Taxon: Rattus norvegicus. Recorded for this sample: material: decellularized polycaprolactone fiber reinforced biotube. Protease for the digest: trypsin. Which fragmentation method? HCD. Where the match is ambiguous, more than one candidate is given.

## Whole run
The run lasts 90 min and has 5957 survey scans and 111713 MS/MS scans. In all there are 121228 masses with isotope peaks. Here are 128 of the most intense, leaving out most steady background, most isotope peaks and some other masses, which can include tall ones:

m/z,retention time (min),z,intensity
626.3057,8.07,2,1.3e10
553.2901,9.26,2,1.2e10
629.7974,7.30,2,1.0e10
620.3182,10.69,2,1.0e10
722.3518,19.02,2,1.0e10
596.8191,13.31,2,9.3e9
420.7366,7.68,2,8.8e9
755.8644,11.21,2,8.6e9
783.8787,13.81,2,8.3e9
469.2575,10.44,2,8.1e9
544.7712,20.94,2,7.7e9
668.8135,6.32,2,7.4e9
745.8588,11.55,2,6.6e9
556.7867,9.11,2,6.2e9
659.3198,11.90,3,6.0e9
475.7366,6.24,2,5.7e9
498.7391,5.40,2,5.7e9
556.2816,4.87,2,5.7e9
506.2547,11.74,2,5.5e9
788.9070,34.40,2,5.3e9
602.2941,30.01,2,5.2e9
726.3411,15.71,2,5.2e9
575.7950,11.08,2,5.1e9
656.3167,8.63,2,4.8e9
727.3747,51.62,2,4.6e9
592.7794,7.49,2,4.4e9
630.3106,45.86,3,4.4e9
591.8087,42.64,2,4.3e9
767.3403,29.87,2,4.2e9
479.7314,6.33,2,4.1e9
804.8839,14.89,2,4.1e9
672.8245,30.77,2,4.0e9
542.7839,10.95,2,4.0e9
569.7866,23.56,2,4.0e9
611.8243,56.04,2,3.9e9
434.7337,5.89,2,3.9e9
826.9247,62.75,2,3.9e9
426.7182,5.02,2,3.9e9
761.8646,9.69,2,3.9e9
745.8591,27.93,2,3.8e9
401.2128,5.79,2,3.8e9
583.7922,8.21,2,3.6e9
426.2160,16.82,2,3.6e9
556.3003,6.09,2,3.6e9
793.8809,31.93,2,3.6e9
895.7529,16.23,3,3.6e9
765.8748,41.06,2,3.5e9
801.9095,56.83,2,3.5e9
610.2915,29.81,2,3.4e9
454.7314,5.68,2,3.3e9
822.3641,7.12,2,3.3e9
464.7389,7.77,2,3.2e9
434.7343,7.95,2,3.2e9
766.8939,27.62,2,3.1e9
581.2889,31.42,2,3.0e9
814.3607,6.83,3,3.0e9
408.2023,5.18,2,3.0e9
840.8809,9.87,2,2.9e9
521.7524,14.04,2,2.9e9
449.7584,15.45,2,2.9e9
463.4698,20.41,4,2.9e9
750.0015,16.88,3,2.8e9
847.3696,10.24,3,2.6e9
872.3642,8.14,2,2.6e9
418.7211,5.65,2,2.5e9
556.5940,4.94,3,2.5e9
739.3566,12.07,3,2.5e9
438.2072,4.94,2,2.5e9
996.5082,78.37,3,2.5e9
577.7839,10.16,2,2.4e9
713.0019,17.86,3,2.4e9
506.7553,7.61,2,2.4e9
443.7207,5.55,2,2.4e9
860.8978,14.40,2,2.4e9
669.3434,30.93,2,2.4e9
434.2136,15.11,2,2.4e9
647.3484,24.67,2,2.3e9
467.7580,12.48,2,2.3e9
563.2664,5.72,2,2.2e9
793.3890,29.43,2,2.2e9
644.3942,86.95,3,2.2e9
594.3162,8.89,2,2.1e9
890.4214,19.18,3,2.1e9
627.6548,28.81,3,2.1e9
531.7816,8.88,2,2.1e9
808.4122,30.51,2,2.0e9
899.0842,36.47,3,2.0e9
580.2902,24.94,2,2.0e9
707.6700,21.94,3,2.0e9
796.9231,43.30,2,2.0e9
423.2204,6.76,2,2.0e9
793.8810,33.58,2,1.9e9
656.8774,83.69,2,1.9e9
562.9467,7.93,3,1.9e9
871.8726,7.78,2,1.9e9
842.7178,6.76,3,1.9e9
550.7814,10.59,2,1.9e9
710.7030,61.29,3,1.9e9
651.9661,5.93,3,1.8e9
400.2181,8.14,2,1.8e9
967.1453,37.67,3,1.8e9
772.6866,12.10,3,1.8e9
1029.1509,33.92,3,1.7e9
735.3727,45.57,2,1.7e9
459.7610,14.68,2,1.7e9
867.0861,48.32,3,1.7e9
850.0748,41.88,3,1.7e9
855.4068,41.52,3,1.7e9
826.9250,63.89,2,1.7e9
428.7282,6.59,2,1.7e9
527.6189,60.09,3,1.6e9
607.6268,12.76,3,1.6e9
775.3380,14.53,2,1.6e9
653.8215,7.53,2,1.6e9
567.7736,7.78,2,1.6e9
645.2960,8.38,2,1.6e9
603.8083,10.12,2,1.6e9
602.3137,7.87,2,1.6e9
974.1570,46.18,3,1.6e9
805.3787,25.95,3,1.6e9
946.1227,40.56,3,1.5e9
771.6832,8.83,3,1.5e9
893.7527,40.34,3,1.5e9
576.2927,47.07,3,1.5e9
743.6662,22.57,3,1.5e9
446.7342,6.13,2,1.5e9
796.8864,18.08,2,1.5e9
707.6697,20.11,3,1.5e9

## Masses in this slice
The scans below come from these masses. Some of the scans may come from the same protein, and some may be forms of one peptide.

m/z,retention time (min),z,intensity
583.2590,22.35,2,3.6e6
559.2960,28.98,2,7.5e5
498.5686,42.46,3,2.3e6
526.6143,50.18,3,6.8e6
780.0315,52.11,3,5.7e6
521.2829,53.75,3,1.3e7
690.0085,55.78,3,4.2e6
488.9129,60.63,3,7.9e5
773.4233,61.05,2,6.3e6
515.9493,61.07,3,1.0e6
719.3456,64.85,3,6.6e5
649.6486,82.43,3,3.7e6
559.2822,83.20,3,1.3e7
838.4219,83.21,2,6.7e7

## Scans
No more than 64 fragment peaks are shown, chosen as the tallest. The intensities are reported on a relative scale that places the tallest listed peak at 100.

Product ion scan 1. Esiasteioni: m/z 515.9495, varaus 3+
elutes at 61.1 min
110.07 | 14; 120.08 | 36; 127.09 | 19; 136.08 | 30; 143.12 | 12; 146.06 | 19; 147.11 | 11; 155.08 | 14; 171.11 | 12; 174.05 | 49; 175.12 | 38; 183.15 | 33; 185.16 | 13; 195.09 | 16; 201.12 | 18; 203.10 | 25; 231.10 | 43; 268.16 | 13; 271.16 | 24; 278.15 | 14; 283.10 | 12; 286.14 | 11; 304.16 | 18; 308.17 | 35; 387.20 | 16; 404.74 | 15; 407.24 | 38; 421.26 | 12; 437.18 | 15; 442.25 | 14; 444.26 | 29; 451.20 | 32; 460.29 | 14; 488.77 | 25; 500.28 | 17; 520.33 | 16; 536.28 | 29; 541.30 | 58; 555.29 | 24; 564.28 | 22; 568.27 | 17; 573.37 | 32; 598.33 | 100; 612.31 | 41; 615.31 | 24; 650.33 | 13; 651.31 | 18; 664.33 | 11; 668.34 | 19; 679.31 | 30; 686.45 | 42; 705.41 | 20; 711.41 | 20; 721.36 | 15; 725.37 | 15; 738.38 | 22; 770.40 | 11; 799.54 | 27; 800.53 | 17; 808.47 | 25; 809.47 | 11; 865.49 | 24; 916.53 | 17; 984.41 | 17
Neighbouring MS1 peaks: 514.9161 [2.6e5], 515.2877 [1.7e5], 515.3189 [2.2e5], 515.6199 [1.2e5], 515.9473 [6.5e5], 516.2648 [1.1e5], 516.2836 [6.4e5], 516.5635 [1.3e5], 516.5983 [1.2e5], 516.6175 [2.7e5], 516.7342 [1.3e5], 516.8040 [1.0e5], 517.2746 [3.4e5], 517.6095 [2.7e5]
Putative peptide: EGNPGLLGPIGPP[+15.9949]GVR, 70%
From: Collagen type V alpha 2 chain (Col5a2, A0A8I6GEX8), if the peptide is right
Ions assigned: 598.33 y6; 541.30 y5; 175.12 y1; 444.26 y4; 808.47 y8; 271.16 y5^2; 865.49 y9; 738.38 b8; 711.41 y7; 568.27 b6; 404.74 y8^2; 721.36 b8-17; 437.18 b5-18; 268.16 internal PGL; 283.10 b3-18; 664.33 b7-17

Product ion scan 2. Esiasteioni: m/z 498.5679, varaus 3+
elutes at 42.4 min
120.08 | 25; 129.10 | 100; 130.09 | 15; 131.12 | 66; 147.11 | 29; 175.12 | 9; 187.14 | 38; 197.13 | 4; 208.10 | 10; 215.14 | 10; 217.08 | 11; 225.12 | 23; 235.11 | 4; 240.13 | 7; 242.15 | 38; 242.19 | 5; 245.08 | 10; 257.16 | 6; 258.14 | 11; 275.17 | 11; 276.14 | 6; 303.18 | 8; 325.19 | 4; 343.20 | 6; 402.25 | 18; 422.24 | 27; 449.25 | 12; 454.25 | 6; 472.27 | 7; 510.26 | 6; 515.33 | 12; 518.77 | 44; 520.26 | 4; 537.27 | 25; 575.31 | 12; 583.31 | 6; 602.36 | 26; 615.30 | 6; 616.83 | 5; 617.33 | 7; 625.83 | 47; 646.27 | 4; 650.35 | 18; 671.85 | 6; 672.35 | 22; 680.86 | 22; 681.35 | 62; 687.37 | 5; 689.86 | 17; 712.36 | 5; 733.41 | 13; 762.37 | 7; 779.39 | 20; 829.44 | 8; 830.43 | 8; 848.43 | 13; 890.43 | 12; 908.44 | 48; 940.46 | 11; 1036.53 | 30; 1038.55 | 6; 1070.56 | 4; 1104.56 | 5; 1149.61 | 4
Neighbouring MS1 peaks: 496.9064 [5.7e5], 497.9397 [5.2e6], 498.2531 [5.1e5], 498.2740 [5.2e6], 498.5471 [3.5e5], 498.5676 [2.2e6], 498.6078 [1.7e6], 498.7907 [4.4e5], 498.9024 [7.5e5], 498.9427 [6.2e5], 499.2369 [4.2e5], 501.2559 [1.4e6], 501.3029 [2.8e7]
Putative peptide: DESTNVDMSLVQR, 90%
From: Annexin (Anxa11, F7FLB7)
Ions assigned: 602.36 y5; 402.25 y3; 733.41 y6; 848.43 y7; 515.33 y4; 217.08 a2; 245.08 b2; 175.12 y1; 303.18 y2; 830.43 y7-18; 646.27 b6
Probably mixed in: LQTLKEELDFQK/3 at m/z 497.94, with 147.11 y1; 242.15 b2; 275.17 y2; 343.20 b3; 422.24 y3; 537.27 y4; 650.35 y5; 779.39 y6; 908.44 y7; 1036.53 y8

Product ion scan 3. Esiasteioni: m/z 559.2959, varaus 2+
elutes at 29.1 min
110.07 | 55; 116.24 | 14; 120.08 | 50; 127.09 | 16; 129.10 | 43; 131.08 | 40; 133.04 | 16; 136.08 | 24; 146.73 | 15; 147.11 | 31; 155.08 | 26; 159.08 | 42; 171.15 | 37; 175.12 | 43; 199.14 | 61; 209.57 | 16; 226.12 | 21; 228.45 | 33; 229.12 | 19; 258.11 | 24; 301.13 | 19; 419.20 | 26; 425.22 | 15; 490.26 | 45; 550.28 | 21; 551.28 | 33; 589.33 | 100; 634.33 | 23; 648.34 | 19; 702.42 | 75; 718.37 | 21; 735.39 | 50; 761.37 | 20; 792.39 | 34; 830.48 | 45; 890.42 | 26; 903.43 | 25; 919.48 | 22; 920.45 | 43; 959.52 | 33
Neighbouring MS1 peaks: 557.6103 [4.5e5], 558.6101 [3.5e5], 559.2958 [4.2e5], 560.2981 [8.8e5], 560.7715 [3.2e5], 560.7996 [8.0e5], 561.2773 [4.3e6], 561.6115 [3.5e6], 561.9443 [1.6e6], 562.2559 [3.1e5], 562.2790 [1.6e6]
Putative peptide: SAEQIVESVR, 99%
From: Thymidine phosphorylase (Sco2, A0A8I5ZWG1)
Ions assigned: 589.33 y5; 702.42 y6; 490.26 y4; 830.48 y7; 175.12 y1; 159.08 b2; 131.08 a2; 959.52 y8

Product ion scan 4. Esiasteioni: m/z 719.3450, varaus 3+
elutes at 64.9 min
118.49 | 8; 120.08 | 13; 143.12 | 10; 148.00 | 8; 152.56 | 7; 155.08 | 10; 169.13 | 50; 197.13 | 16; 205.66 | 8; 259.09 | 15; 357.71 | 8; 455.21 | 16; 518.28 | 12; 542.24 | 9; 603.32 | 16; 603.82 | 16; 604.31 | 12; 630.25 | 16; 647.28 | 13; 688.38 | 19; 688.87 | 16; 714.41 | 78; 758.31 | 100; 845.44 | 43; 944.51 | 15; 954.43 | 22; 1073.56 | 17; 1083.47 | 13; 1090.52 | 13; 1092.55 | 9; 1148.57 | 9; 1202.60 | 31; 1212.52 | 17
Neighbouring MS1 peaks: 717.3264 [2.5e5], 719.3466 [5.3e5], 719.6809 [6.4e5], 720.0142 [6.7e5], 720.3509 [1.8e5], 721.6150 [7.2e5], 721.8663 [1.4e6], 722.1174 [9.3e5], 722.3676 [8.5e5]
Putative peptide: AHYEEQPVEEVMPVLEEK, 90%
From: Staphylococcal nuclease domain-containing protein 1 (Snd1, Q66X93)
Ions assigned: 758.31 b6; 714.41 y6; 169.13 internal PV-28; 845.44 y7; 1202.60 y10; 954.43 b8; 1212.52 b10; 1073.56 y9; 197.13 internal PV; 630.25 b5; 455.21 internal PVEE; 944.51 y8; 259.09 internal EE; 647.28 b11-18^2; 1083.47 b9; 518.28 y4; 542.24 b9^2; 357.71 y6^2

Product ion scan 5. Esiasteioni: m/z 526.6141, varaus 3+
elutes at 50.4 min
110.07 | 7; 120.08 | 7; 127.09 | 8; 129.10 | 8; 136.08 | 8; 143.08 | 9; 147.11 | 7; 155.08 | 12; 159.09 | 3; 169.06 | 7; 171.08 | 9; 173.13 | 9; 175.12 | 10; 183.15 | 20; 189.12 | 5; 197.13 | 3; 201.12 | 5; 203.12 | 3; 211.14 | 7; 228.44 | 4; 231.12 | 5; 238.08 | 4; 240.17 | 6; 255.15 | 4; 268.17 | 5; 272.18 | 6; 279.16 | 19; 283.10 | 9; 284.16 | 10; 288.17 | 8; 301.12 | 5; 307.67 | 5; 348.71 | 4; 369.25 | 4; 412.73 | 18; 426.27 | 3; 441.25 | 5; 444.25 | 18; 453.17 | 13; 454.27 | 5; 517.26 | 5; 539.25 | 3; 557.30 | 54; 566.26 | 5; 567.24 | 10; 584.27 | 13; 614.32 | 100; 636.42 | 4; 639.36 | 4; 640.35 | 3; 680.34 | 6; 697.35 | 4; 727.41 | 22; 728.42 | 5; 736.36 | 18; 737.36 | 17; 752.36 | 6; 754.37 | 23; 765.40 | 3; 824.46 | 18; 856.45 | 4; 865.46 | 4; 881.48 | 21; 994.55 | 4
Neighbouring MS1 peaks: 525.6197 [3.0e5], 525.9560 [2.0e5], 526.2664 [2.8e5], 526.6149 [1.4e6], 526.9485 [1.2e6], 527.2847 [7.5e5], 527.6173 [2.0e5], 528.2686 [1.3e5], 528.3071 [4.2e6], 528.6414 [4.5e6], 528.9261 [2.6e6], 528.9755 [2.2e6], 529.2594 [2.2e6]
Putative peptide: EGNP[+15.9949]GLLGPIGP[+15.9949]P[+15.9949]GVR, 75%
From: Collagen type V alpha 2 chain (Col5a2, A0A8I6GEX8), if the peptide is right
Ions assigned: 614.32 y6; 557.30 y5; 754.37 b8; 727.41 y7; 881.48 y9; 183.15 internal PI-28; 279.16 y5^2; 736.36 b8-18; 444.25 y4; 412.73 y8^2; 824.46 y8; 737.36 b8-17; 453.17 b5-18; 584.27 b6; 155.08 internal GP; 567.24 b6-17; 175.12 y1; 284.16 internal P[+15.9949]GL; 283.10 b3-18; 143.08 internal P[+15.9949]G-28; 171.08 internal P[+15.9949]G; 127.09 internal GP-28; 211.14 internal PI; 169.06 b2-18; 566.26 b6-18; 441.25 y9^2; 307.67 y6^2; 268.17 internal LGP; 301.12 b3; 639.36 y13^2; 994.55 y10; 697.35 b7

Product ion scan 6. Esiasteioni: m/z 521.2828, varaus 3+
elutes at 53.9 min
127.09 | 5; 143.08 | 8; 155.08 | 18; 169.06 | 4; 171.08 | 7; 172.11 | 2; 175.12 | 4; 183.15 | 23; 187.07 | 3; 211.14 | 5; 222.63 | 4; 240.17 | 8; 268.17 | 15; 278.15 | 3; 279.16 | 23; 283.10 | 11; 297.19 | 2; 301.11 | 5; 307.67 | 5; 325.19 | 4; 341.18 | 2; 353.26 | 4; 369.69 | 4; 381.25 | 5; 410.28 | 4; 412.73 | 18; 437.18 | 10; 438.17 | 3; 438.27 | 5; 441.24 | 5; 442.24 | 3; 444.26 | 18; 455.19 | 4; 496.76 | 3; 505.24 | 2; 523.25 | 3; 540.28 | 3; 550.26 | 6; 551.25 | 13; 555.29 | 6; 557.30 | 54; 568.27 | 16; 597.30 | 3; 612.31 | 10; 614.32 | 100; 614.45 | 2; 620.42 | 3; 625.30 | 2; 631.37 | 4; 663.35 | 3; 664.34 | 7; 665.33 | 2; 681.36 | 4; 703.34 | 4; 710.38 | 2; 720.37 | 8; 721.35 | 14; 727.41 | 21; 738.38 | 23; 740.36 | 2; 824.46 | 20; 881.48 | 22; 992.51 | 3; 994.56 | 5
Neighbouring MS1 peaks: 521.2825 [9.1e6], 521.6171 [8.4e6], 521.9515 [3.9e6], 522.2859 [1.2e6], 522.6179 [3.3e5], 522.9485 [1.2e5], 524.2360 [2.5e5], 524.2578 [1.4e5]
Putative peptide: EGNPGLLGPIGP[+15.9949]P[+15.9949]GVR, 75%
From: Collagen type V alpha 2 chain (Col5a2, A0A8I6GEX8), if the peptide is right
Ions assigned: 614.32 y6; 557.30 y5; 183.15 internal PI-28; 738.38 b8; 279.16 y5^2; 881.48 y9; 727.41 y7; 824.46 y8; 412.73 y8^2; 444.26 y4; 155.08 internal PG; 568.27 b6; 268.17 internal PGL; 721.35 b8-17; 551.25 b6-17; 283.10 b3-18; 437.18 b5-18; 720.37 b8-18; 143.08 internal GP[+15.9949]-28; 171.08 internal GP[+15.9949]; 664.34 b7-17; 550.26 b6-18; 994.56 y10; 307.67 y6^2; 127.09 internal PG-28; 211.14 internal PI; 441.24 y9^2; 438.27 internal PGLLG; 301.11 b3; 381.25 internal PGLL; 222.63 y4^2; 631.37 y13^2; 325.19 internal GPIG; 169.06 b2-18; 175.12 y1; 681.36 b7; 455.19 b5; 597.30 y6-17; 540.28 y5-17; 663.35 b7-18; 187.07 b2; 710.38 y7-17

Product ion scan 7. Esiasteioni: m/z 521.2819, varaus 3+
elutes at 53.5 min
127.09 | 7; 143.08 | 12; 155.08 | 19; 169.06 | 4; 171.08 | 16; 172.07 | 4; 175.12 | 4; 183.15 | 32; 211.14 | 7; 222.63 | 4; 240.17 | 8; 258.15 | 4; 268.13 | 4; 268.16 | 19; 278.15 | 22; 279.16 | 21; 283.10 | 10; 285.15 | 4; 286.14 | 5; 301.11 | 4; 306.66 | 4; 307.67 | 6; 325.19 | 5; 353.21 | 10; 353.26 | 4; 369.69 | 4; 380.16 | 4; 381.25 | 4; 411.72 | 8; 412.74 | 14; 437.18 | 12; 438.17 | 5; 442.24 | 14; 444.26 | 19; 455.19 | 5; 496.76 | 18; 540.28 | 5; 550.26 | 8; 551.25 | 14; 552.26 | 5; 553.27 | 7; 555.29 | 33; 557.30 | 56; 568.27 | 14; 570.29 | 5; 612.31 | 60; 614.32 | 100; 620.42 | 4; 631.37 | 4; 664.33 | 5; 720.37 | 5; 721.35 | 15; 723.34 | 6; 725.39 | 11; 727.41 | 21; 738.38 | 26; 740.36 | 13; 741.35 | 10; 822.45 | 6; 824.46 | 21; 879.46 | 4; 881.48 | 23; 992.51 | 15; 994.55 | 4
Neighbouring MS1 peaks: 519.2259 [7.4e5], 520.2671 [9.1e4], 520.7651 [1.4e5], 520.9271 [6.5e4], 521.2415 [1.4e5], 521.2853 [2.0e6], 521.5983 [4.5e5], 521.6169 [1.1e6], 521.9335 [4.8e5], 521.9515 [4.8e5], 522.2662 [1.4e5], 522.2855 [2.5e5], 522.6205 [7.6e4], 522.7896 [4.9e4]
Putative peptide: EGNPGLLGPIGP[+15.9949]P[+15.9949]GVR, 75%
From: Collagen type V alpha 2 chain (Col5a2, A0A8I6GEX8), if the peptide is right
Ions assigned: 614.32 y6; 557.30 y5; 183.15 internal PI-28; 738.38 b8; 881.48 y9; 727.41 y7; 279.16 y5^2; 824.46 y8; 268.16 internal PGL; 444.26 y4; 155.08 internal PG; 171.08 internal GP[+15.9949]; 721.35 b8-17; 551.25 b6-17; 412.74 y8^2; 568.27 b6; 143.08 internal GP[+15.9949]-28; 437.18 b5-18; 283.10 b3-18; 550.26 b6-18; 211.14 internal PI; 127.09 internal PG-28; 307.67 y6^2; 664.33 b7-17; 720.37 b8-18; 325.19 internal GPIG; 540.28 y5-17; 455.19 b5; 631.37 y13^2; 301.11 b3; 175.12 y1; 380.16 b4-18; 172.07 internal GN; 169.06 b2-18; 222.63 y4^2

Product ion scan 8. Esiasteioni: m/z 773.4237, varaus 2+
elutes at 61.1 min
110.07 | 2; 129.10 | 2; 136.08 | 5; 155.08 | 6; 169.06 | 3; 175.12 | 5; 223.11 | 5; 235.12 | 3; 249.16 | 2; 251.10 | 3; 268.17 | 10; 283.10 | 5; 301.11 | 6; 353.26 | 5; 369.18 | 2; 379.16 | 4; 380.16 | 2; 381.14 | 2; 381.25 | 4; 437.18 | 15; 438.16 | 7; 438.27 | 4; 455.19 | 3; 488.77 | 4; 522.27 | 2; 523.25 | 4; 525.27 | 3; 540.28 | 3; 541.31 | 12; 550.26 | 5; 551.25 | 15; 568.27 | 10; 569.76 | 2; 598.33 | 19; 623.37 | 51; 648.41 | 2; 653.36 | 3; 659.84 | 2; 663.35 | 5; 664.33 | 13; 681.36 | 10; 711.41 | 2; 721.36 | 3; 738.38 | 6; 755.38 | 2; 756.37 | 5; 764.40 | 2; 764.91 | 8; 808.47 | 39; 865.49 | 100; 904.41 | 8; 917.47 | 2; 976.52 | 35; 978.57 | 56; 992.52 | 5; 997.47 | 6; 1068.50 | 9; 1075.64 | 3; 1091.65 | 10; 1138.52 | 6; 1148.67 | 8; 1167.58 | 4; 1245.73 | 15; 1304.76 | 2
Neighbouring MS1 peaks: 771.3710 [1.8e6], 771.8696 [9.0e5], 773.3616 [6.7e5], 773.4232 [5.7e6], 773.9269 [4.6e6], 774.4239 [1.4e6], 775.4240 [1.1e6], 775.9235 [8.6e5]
Putative peptide: EGNPGLLGPIGPP[+15.9949]GVR, 70%
From: Collagen type V alpha 2 chain (Col5a2, A0A8I6GEX8), if the peptide is right
Ions assigned: 865.49 y9; 978.57 y10; 623.37 y13^2; 808.47 y8; 598.33 y6; 551.25 b6-17; 1245.73 y13; 437.18 b5-18; 664.33 b7-17; 541.31 y5; 268.17 internal PGL; 568.27 b6; 681.36 b7; 1091.65 y11; 764.91 precursor-17^2; 1148.67 y12; 438.16 b5-17; 301.11 b3; 155.08 internal PG; 738.38 b8; 550.26 b6-18; 283.10 b3-18; 175.12 y1; 381.25 internal PGLL; 438.27 internal PGLLG; 455.19 b5; 169.06 b2-18; 540.28 a6; 653.36 a7; 380.16 b4-18; 711.41 y7; 381.14 b4-17

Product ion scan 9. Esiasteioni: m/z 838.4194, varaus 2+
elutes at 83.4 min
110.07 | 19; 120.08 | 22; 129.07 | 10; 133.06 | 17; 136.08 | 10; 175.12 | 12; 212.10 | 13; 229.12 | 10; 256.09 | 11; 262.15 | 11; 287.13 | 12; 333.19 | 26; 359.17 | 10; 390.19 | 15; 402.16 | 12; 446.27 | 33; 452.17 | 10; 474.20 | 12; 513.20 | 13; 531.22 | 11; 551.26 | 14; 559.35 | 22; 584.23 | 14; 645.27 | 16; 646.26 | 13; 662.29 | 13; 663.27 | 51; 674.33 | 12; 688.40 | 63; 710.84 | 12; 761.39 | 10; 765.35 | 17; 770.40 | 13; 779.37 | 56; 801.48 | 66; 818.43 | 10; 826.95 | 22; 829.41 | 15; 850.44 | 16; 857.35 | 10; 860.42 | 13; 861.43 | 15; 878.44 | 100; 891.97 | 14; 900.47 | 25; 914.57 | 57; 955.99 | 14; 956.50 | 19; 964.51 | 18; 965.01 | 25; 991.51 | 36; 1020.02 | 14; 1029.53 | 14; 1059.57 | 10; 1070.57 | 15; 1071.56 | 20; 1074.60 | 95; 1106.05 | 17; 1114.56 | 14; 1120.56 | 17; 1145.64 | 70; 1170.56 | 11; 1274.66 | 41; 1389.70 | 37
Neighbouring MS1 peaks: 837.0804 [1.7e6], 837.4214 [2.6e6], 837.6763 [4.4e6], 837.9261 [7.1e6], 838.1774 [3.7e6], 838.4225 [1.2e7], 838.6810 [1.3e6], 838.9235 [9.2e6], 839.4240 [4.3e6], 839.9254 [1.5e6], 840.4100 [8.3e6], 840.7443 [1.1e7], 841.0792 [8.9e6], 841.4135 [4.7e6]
Putative peptide: GAGTDEAC[+57.0215]LIEILASR, 99%
From: Annexin (Anxa11, F7FLB7)
Ions assigned: 1074.60 y9; 1145.64 y10; 801.48 y7; 688.40 y6; 914.57 y8; 1274.66 y11; 1389.70 y12; 446.27 y4; 333.19 y3; 559.35 y5; 829.41 precursor-18^2; 584.23 b7-18; 513.20 b6-18; 175.12 y1; 287.13 b4; 402.16 b5; 262.15 y2; 129.07 b2; 857.35 b9-18

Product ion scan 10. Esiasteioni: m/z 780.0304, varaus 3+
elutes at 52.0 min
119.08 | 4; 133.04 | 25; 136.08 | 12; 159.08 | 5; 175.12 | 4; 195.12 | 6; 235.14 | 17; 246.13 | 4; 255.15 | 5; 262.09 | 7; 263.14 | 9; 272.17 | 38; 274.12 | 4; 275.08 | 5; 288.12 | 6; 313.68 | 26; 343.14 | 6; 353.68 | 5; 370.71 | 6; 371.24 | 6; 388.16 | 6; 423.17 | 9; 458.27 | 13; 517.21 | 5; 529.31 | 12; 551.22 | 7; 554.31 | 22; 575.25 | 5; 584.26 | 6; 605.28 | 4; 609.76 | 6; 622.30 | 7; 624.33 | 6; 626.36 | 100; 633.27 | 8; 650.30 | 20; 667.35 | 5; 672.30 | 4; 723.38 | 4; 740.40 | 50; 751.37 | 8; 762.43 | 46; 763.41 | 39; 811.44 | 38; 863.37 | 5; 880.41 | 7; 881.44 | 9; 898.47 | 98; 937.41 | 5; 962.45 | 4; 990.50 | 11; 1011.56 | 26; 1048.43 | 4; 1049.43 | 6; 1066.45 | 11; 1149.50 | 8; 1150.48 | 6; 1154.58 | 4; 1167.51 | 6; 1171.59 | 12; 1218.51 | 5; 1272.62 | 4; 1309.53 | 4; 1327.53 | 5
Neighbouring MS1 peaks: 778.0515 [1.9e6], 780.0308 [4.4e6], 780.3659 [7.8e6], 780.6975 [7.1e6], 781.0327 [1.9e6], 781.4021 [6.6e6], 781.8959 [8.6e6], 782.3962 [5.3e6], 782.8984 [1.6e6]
Putative peptide: VYC[+57.0215]NLETGETC[+57.0215]ISANPASVPR, 99%
From: Collagen type V alpha 2 chain (Col5a2, A0A8I6GEX8)
Ions assigned: 626.36 y6; 898.47 y9; 740.40 y7; 272.17 y2; 811.44 y8; 313.68 y6^2; 1011.56 y10; 133.04 immonium C(cam); 650.30 b5; 235.14 a2; 458.27 y4; 1171.59 y11; 529.31 y5; 136.08 immonium Y; 1066.45 b9; 263.14 b2; 423.17 b3; 881.44 y9-17; 633.27 b5-17; 1149.50 b10-18; 622.30 a5; 551.22 internal YC[+57.0215]NL; 262.09 internal TC[+57.0215]; 1049.43 b9-17; 288.12 internal ETG; 370.71 y7^2; 388.16 internal C[+57.0215]NL; 1150.48 b10-17; 371.24 y3; 255.15 y2-17; 937.41 b8; 1327.53 b11; 517.21 internal C[+57.0215]NLE; 863.37 b7-17; 159.08 internal TG; 275.08 internal C[+57.0215]N; 274.12 internal C[+57.0215]I; 246.13 internal C[+57.0215]I-28; 723.38 y7-17; 175.12 y1; 1309.53 b11-18; 1272.62 y12

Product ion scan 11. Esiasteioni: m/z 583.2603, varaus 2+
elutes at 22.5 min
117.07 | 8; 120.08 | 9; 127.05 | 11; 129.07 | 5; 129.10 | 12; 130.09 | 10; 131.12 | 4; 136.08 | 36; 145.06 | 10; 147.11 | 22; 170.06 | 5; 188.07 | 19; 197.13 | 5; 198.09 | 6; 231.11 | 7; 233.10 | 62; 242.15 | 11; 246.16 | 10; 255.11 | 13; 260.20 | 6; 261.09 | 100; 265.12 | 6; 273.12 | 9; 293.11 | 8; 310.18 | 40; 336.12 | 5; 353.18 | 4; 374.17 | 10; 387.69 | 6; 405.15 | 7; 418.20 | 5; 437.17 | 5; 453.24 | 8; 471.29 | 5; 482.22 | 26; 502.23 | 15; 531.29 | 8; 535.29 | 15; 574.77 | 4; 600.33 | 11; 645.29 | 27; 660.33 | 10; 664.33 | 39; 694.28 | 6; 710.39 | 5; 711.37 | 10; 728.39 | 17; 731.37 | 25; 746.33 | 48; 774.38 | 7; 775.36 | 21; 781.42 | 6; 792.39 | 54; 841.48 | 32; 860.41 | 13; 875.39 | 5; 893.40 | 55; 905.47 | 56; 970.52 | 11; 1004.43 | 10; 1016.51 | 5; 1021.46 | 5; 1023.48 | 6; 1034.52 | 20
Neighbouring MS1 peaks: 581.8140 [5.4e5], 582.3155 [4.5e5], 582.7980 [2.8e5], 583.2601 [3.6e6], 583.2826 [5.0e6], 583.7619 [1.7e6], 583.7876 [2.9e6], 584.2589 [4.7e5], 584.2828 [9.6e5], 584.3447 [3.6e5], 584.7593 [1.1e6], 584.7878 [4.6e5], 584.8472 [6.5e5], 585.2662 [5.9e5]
Putative peptide: GSQFTYGDYK, 99%
From: Collagen type V alpha 2 chain (Col5a2, A0A8I6GEX8)
Ions assigned: 893.40 y7; 746.33 y6; 310.18 y2; 136.08 immonium Y; 645.29 y5; 482.22 y4; 147.11 y1; 502.23 y8-18^2; 255.11 b3-18; 129.10 y1-18; 127.05 b2-18; 130.09 y1-17; 1004.43 y8-17; 145.06 b2; 120.08 immonium F; 273.12 b3; 117.07 a2; 875.39 y7-18; 336.12 internal YGD; 1021.46 y8; 437.17 internal TYGD

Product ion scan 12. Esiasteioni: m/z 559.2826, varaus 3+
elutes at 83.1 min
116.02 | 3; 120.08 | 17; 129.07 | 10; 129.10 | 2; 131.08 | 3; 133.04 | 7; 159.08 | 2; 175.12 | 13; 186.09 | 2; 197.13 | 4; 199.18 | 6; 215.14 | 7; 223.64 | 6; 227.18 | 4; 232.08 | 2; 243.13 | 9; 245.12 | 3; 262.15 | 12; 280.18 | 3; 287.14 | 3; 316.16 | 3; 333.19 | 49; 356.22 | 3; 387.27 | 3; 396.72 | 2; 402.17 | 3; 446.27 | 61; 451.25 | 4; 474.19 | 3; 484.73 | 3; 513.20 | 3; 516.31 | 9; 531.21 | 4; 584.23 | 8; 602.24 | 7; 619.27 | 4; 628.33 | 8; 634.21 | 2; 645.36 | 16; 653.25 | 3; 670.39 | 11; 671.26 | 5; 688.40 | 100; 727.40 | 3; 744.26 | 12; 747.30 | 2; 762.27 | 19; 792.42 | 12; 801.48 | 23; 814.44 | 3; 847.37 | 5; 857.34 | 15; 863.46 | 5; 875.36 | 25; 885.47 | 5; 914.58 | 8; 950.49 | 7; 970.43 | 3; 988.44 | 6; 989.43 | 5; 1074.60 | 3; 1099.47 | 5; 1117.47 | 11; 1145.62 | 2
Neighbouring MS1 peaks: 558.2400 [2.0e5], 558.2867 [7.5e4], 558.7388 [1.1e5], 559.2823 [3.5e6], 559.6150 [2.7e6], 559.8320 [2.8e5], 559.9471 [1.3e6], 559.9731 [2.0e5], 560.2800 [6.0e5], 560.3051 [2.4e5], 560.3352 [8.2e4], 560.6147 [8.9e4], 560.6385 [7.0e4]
Same neutral mass as scan 9, at another charge and at about the same time. Recurring here: that scan's y2, y3, y4, y6, y7, y8, y9 and y10.
Putative peptide: GAGTDEAC[+57.0215]LIEILASR, 99%
From: Annexin (Anxa11, F7FLB7)
Ions assigned: 688.40 y6; 446.27 y4; 333.19 y3; 875.36 b9; 801.48 y7; 762.27 b8; 857.34 b9-18; 175.12 y1; 744.26 b8-18; 262.15 y2; 1117.47 b11; 670.39 y6-18; 129.07 b2; 243.13 internal IE; 584.23 b7-18; 914.58 y8; 215.14 internal IE-28; 602.24 b7; 133.04 immonium C(cam); 199.18 internal LI-28; 988.44 b10; 223.64 y4^2; 1099.47 b11-18; 227.18 internal LI; 531.21 b6; 245.12 y2-17; 1074.60 y9; 513.20 b6-18; 316.16 y3-17; 287.14 b4; 131.08 internal GT-28; 356.22 internal LIE; 280.18 y5^2; 402.17 b5; 970.43 b10-18; 186.09 b3; 232.08 internal AC[+57.0215]; 159.08 internal GT; 1145.62 y10

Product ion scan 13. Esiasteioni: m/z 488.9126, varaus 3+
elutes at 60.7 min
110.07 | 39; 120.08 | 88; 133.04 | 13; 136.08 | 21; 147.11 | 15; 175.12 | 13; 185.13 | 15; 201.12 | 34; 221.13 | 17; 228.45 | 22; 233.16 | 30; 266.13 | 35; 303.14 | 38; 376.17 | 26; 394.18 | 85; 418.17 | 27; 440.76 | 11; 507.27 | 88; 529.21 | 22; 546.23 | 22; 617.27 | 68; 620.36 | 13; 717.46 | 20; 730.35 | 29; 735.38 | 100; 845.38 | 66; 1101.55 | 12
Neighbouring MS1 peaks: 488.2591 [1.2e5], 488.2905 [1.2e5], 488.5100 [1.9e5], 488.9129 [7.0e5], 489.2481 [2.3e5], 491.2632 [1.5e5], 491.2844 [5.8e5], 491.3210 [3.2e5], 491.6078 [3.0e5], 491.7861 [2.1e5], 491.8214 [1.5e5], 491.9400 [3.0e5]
Putative peptide: HQQLLDLAQDHF, 99%
From: Cytochrome b-c1 complex subunit 1, mitochondrial (Uqcrc1, Q68FY0)
Ions assigned: 735.38 b6; 120.08 immonium F; 507.27 b4; 394.18 b3; 617.27 y5; 845.38 y7; 110.07 immonium H; 303.14 y2; 266.13 b2; 730.35 y6; 418.17 y3; 376.17 b3-18; 546.23 y4; 529.21 y4-17; 185.13 internal LA; 620.36 b5

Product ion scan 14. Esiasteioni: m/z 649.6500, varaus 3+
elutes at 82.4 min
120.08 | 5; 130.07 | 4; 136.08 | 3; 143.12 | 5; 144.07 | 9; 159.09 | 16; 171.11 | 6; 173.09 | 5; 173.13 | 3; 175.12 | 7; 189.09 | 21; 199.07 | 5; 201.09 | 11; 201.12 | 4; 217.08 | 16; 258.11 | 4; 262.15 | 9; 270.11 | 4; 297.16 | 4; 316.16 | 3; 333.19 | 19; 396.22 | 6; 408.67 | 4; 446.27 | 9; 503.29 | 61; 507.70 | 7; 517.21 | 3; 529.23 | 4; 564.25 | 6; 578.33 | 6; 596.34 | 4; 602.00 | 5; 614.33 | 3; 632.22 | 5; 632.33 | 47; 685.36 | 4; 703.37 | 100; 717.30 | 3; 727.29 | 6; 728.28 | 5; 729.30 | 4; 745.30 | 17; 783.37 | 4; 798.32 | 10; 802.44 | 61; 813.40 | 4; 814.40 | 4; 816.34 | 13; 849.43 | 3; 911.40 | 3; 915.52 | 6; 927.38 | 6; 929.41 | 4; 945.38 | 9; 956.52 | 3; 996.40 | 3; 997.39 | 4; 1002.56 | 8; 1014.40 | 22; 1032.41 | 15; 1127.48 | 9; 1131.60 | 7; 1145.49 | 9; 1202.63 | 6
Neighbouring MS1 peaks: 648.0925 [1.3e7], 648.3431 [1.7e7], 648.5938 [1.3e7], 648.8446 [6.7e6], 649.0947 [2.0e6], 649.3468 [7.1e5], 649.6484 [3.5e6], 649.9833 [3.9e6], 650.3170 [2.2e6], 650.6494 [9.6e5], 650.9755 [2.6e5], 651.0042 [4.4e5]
Putative peptide: DTN[+0.9840]GENIAESLVAEGLASR, 85%; else DTNGEN[+0.9840]IAESLVAEGLASR, 10%
From: Staphylococcal nuclease domain-containing protein 1 (Snd1, Q66X93)
Ions assigned, taking the likeliest candidate: 703.37 y7; 503.29 y5; 802.44 y8; 632.33 y6; 1014.40 b10-18; 189.09 a2; 333.19 y3; 745.30 b7; 217.08 b2; 1032.41 b10; 816.34 b8; 201.09 internal AE; 798.32 b8-18; 1127.48 b11-18; 446.27 y4; 262.15 y2; 1145.49 b11; 945.38 b9; 1002.56 y10; 1131.60 y11; 175.12 y1; 727.29 b7-18; 1202.63 y12; 171.11 internal VA; 915.52 y9; 728.28 b7-17; 143.12 internal VA-28; 173.09 internal AE-28; 632.22 b6; 199.07 b2-18; 685.36 y7-18; 258.11 internal AEG; 201.12 internal SL; 173.13 internal SL-28; 614.33 y6-18; 717.30 a7; 316.16 y3-17

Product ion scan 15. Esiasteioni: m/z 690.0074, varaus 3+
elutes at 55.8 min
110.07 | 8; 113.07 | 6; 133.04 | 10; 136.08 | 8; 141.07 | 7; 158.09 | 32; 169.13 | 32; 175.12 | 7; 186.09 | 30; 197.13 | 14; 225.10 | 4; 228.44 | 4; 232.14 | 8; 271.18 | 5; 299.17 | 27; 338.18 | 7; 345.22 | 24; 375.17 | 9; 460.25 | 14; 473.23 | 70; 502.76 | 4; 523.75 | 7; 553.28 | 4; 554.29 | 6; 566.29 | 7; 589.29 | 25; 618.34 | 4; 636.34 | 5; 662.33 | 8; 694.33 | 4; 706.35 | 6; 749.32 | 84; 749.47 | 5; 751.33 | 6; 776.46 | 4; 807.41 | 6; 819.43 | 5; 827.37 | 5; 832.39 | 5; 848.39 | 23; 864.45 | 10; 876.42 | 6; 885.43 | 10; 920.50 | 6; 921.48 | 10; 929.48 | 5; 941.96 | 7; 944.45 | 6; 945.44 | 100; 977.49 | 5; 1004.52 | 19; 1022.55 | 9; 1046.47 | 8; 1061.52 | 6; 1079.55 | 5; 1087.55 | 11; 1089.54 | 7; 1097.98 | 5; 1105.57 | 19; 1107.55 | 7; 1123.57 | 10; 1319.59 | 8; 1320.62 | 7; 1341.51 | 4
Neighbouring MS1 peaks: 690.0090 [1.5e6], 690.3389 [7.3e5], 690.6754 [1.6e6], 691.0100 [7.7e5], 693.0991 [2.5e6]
Putative peptide: NALISHLDGTTPVC[+57.0215]EDIGR, 99%
From: Cytochrome b-c1 complex subunit 1, mitochondrial (Uqcrc1, Q68FY0)
Ions assigned: 945.44 y8; 749.32 y6; 473.23 y8^2; 158.09 a2; 169.13 internal PV-28; 186.09 b2; 299.17 b3; 589.29 y5; 345.22 y3; 848.39 y7; 1105.57 b11-18; 1004.52 b10-18; 197.13 internal PV; 460.25 y4; 1123.57 b11; 885.43 y16^2; 133.04 immonium C(cam); 864.45 b8; 921.48 b9; 375.17 y6^2; 232.14 y2; 110.07 immonium H; 1319.59 y12; 941.96 y17^2; 523.75 y9^2; 338.18 internal ISH; 175.12 y1; 876.42 y16-18^2; 636.34 b6; 977.49 y18^2; 271.18 a3; 618.34 b6-18; 553.28 b11-18^2; 502.76 b10-18^2; 225.10 internal SH

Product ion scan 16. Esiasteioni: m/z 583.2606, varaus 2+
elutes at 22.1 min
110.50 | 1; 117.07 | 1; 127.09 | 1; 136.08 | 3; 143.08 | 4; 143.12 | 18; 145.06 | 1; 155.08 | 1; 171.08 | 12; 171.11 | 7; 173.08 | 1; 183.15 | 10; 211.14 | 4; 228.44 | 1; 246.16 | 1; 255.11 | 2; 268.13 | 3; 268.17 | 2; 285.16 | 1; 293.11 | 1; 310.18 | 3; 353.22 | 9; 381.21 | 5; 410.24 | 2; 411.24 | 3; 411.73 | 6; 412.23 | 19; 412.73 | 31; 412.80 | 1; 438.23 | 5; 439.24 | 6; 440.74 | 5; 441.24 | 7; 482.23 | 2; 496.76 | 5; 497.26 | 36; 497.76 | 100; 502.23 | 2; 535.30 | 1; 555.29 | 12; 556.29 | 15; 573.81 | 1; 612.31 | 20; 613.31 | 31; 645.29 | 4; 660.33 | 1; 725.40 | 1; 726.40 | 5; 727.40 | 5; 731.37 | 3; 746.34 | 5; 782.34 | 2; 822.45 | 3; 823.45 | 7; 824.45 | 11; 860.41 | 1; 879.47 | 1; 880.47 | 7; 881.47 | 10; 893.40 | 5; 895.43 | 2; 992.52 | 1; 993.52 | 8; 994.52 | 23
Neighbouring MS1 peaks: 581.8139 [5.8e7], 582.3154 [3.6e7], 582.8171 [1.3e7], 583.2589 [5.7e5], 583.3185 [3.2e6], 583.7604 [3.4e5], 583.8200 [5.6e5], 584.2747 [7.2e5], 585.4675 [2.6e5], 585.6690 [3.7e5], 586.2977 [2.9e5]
Same precursor as scan 11 and at about the same time. Recurring here: scan 11's b2, y2, y4, y5, y6 and y7.
Putative peptide: GSQFTYGDYK, 90%
From: Collagen type V alpha 2 chain (Col5a2, A0A8I6GEX8)
Ions assigned: 746.34 y6; 893.40 y7; 645.29 y5; 310.18 y2; 136.08 immonium Y; 482.23 y4; 502.23 y8-18^2; 255.11 b3-18; 145.06 b2; 117.07 a2

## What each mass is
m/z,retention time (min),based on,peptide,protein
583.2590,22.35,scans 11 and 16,GSQFTYGDYK,Col5a2
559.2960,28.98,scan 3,SAEQIVESVR,Sco2
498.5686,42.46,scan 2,DESTNVDMSLVQR,Anxa11
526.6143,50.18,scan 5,EGNP[+15.9949]GLLGPIGP[+15.9949]P[+15.9949]GVR (uncertain),"Col5a2, if the peptide is right"
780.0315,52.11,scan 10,VYC[+57.0215]NLETGETC[+57.0215]ISANPASVPR,Col5a2
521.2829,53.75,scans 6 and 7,EGNPGLLGPIGP[+15.9949]P[+15.9949]GVR (uncertain),"Col5a2, if the peptide is right"
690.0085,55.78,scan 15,NALISHLDGTTPVC[+57.0215]EDIGR,Uqcrc1
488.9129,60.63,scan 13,HQQLLDLAQDHF,Uqcrc1
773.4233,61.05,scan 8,EGNPGLLGPIGPP[+15.9949]GVR (uncertain),"Col5a2, if the peptide is right"
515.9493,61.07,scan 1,EGNPGLLGPIGPP[+15.9949]GVR (uncertain),"Col5a2, if the peptide is right"
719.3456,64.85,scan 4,AHYEEQPVEEVMPVLEEK,Snd1
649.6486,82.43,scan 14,DTN[+0.9840]GENIAESLVAEGLASR (site uncertain),Snd1
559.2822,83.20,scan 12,GAGTDEAC[+57.0215]LIEILASR,Anxa11
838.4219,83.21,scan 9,GAGTDEAC[+57.0215]LIEILASR,Anxa11

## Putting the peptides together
- Scans 2, 9 and 12: 2 peptides of Annexin (Anxa11, F7FLB7). These scans cover residues 388-403 and 448-460 of its 606 residues.
- Scans 4 and 14: 2 peptides of Staphylococcal nuclease domain-containing protein 1 (Snd1, Q66X93). These scans cover residues 116-134 and 658-675 of its 909 residues.
- Scans 10, 11 and 16: 2 peptides of Collagen type V alpha 2 chain (Col5a2, A0A8I6GEX8). These scans cover residues 1325-1345 and 1368-1377 of its 1498 residues. Scans 1, 5, 6, 7 and 8 may belong here too.
- Scans 13 and 15: 2 peptides of Cytochrome b-c1 complex subunit 1, mitochondrial (Uqcrc1, Q68FY0). These scans cover residues 239-250 and 397-415 of its 480 residues.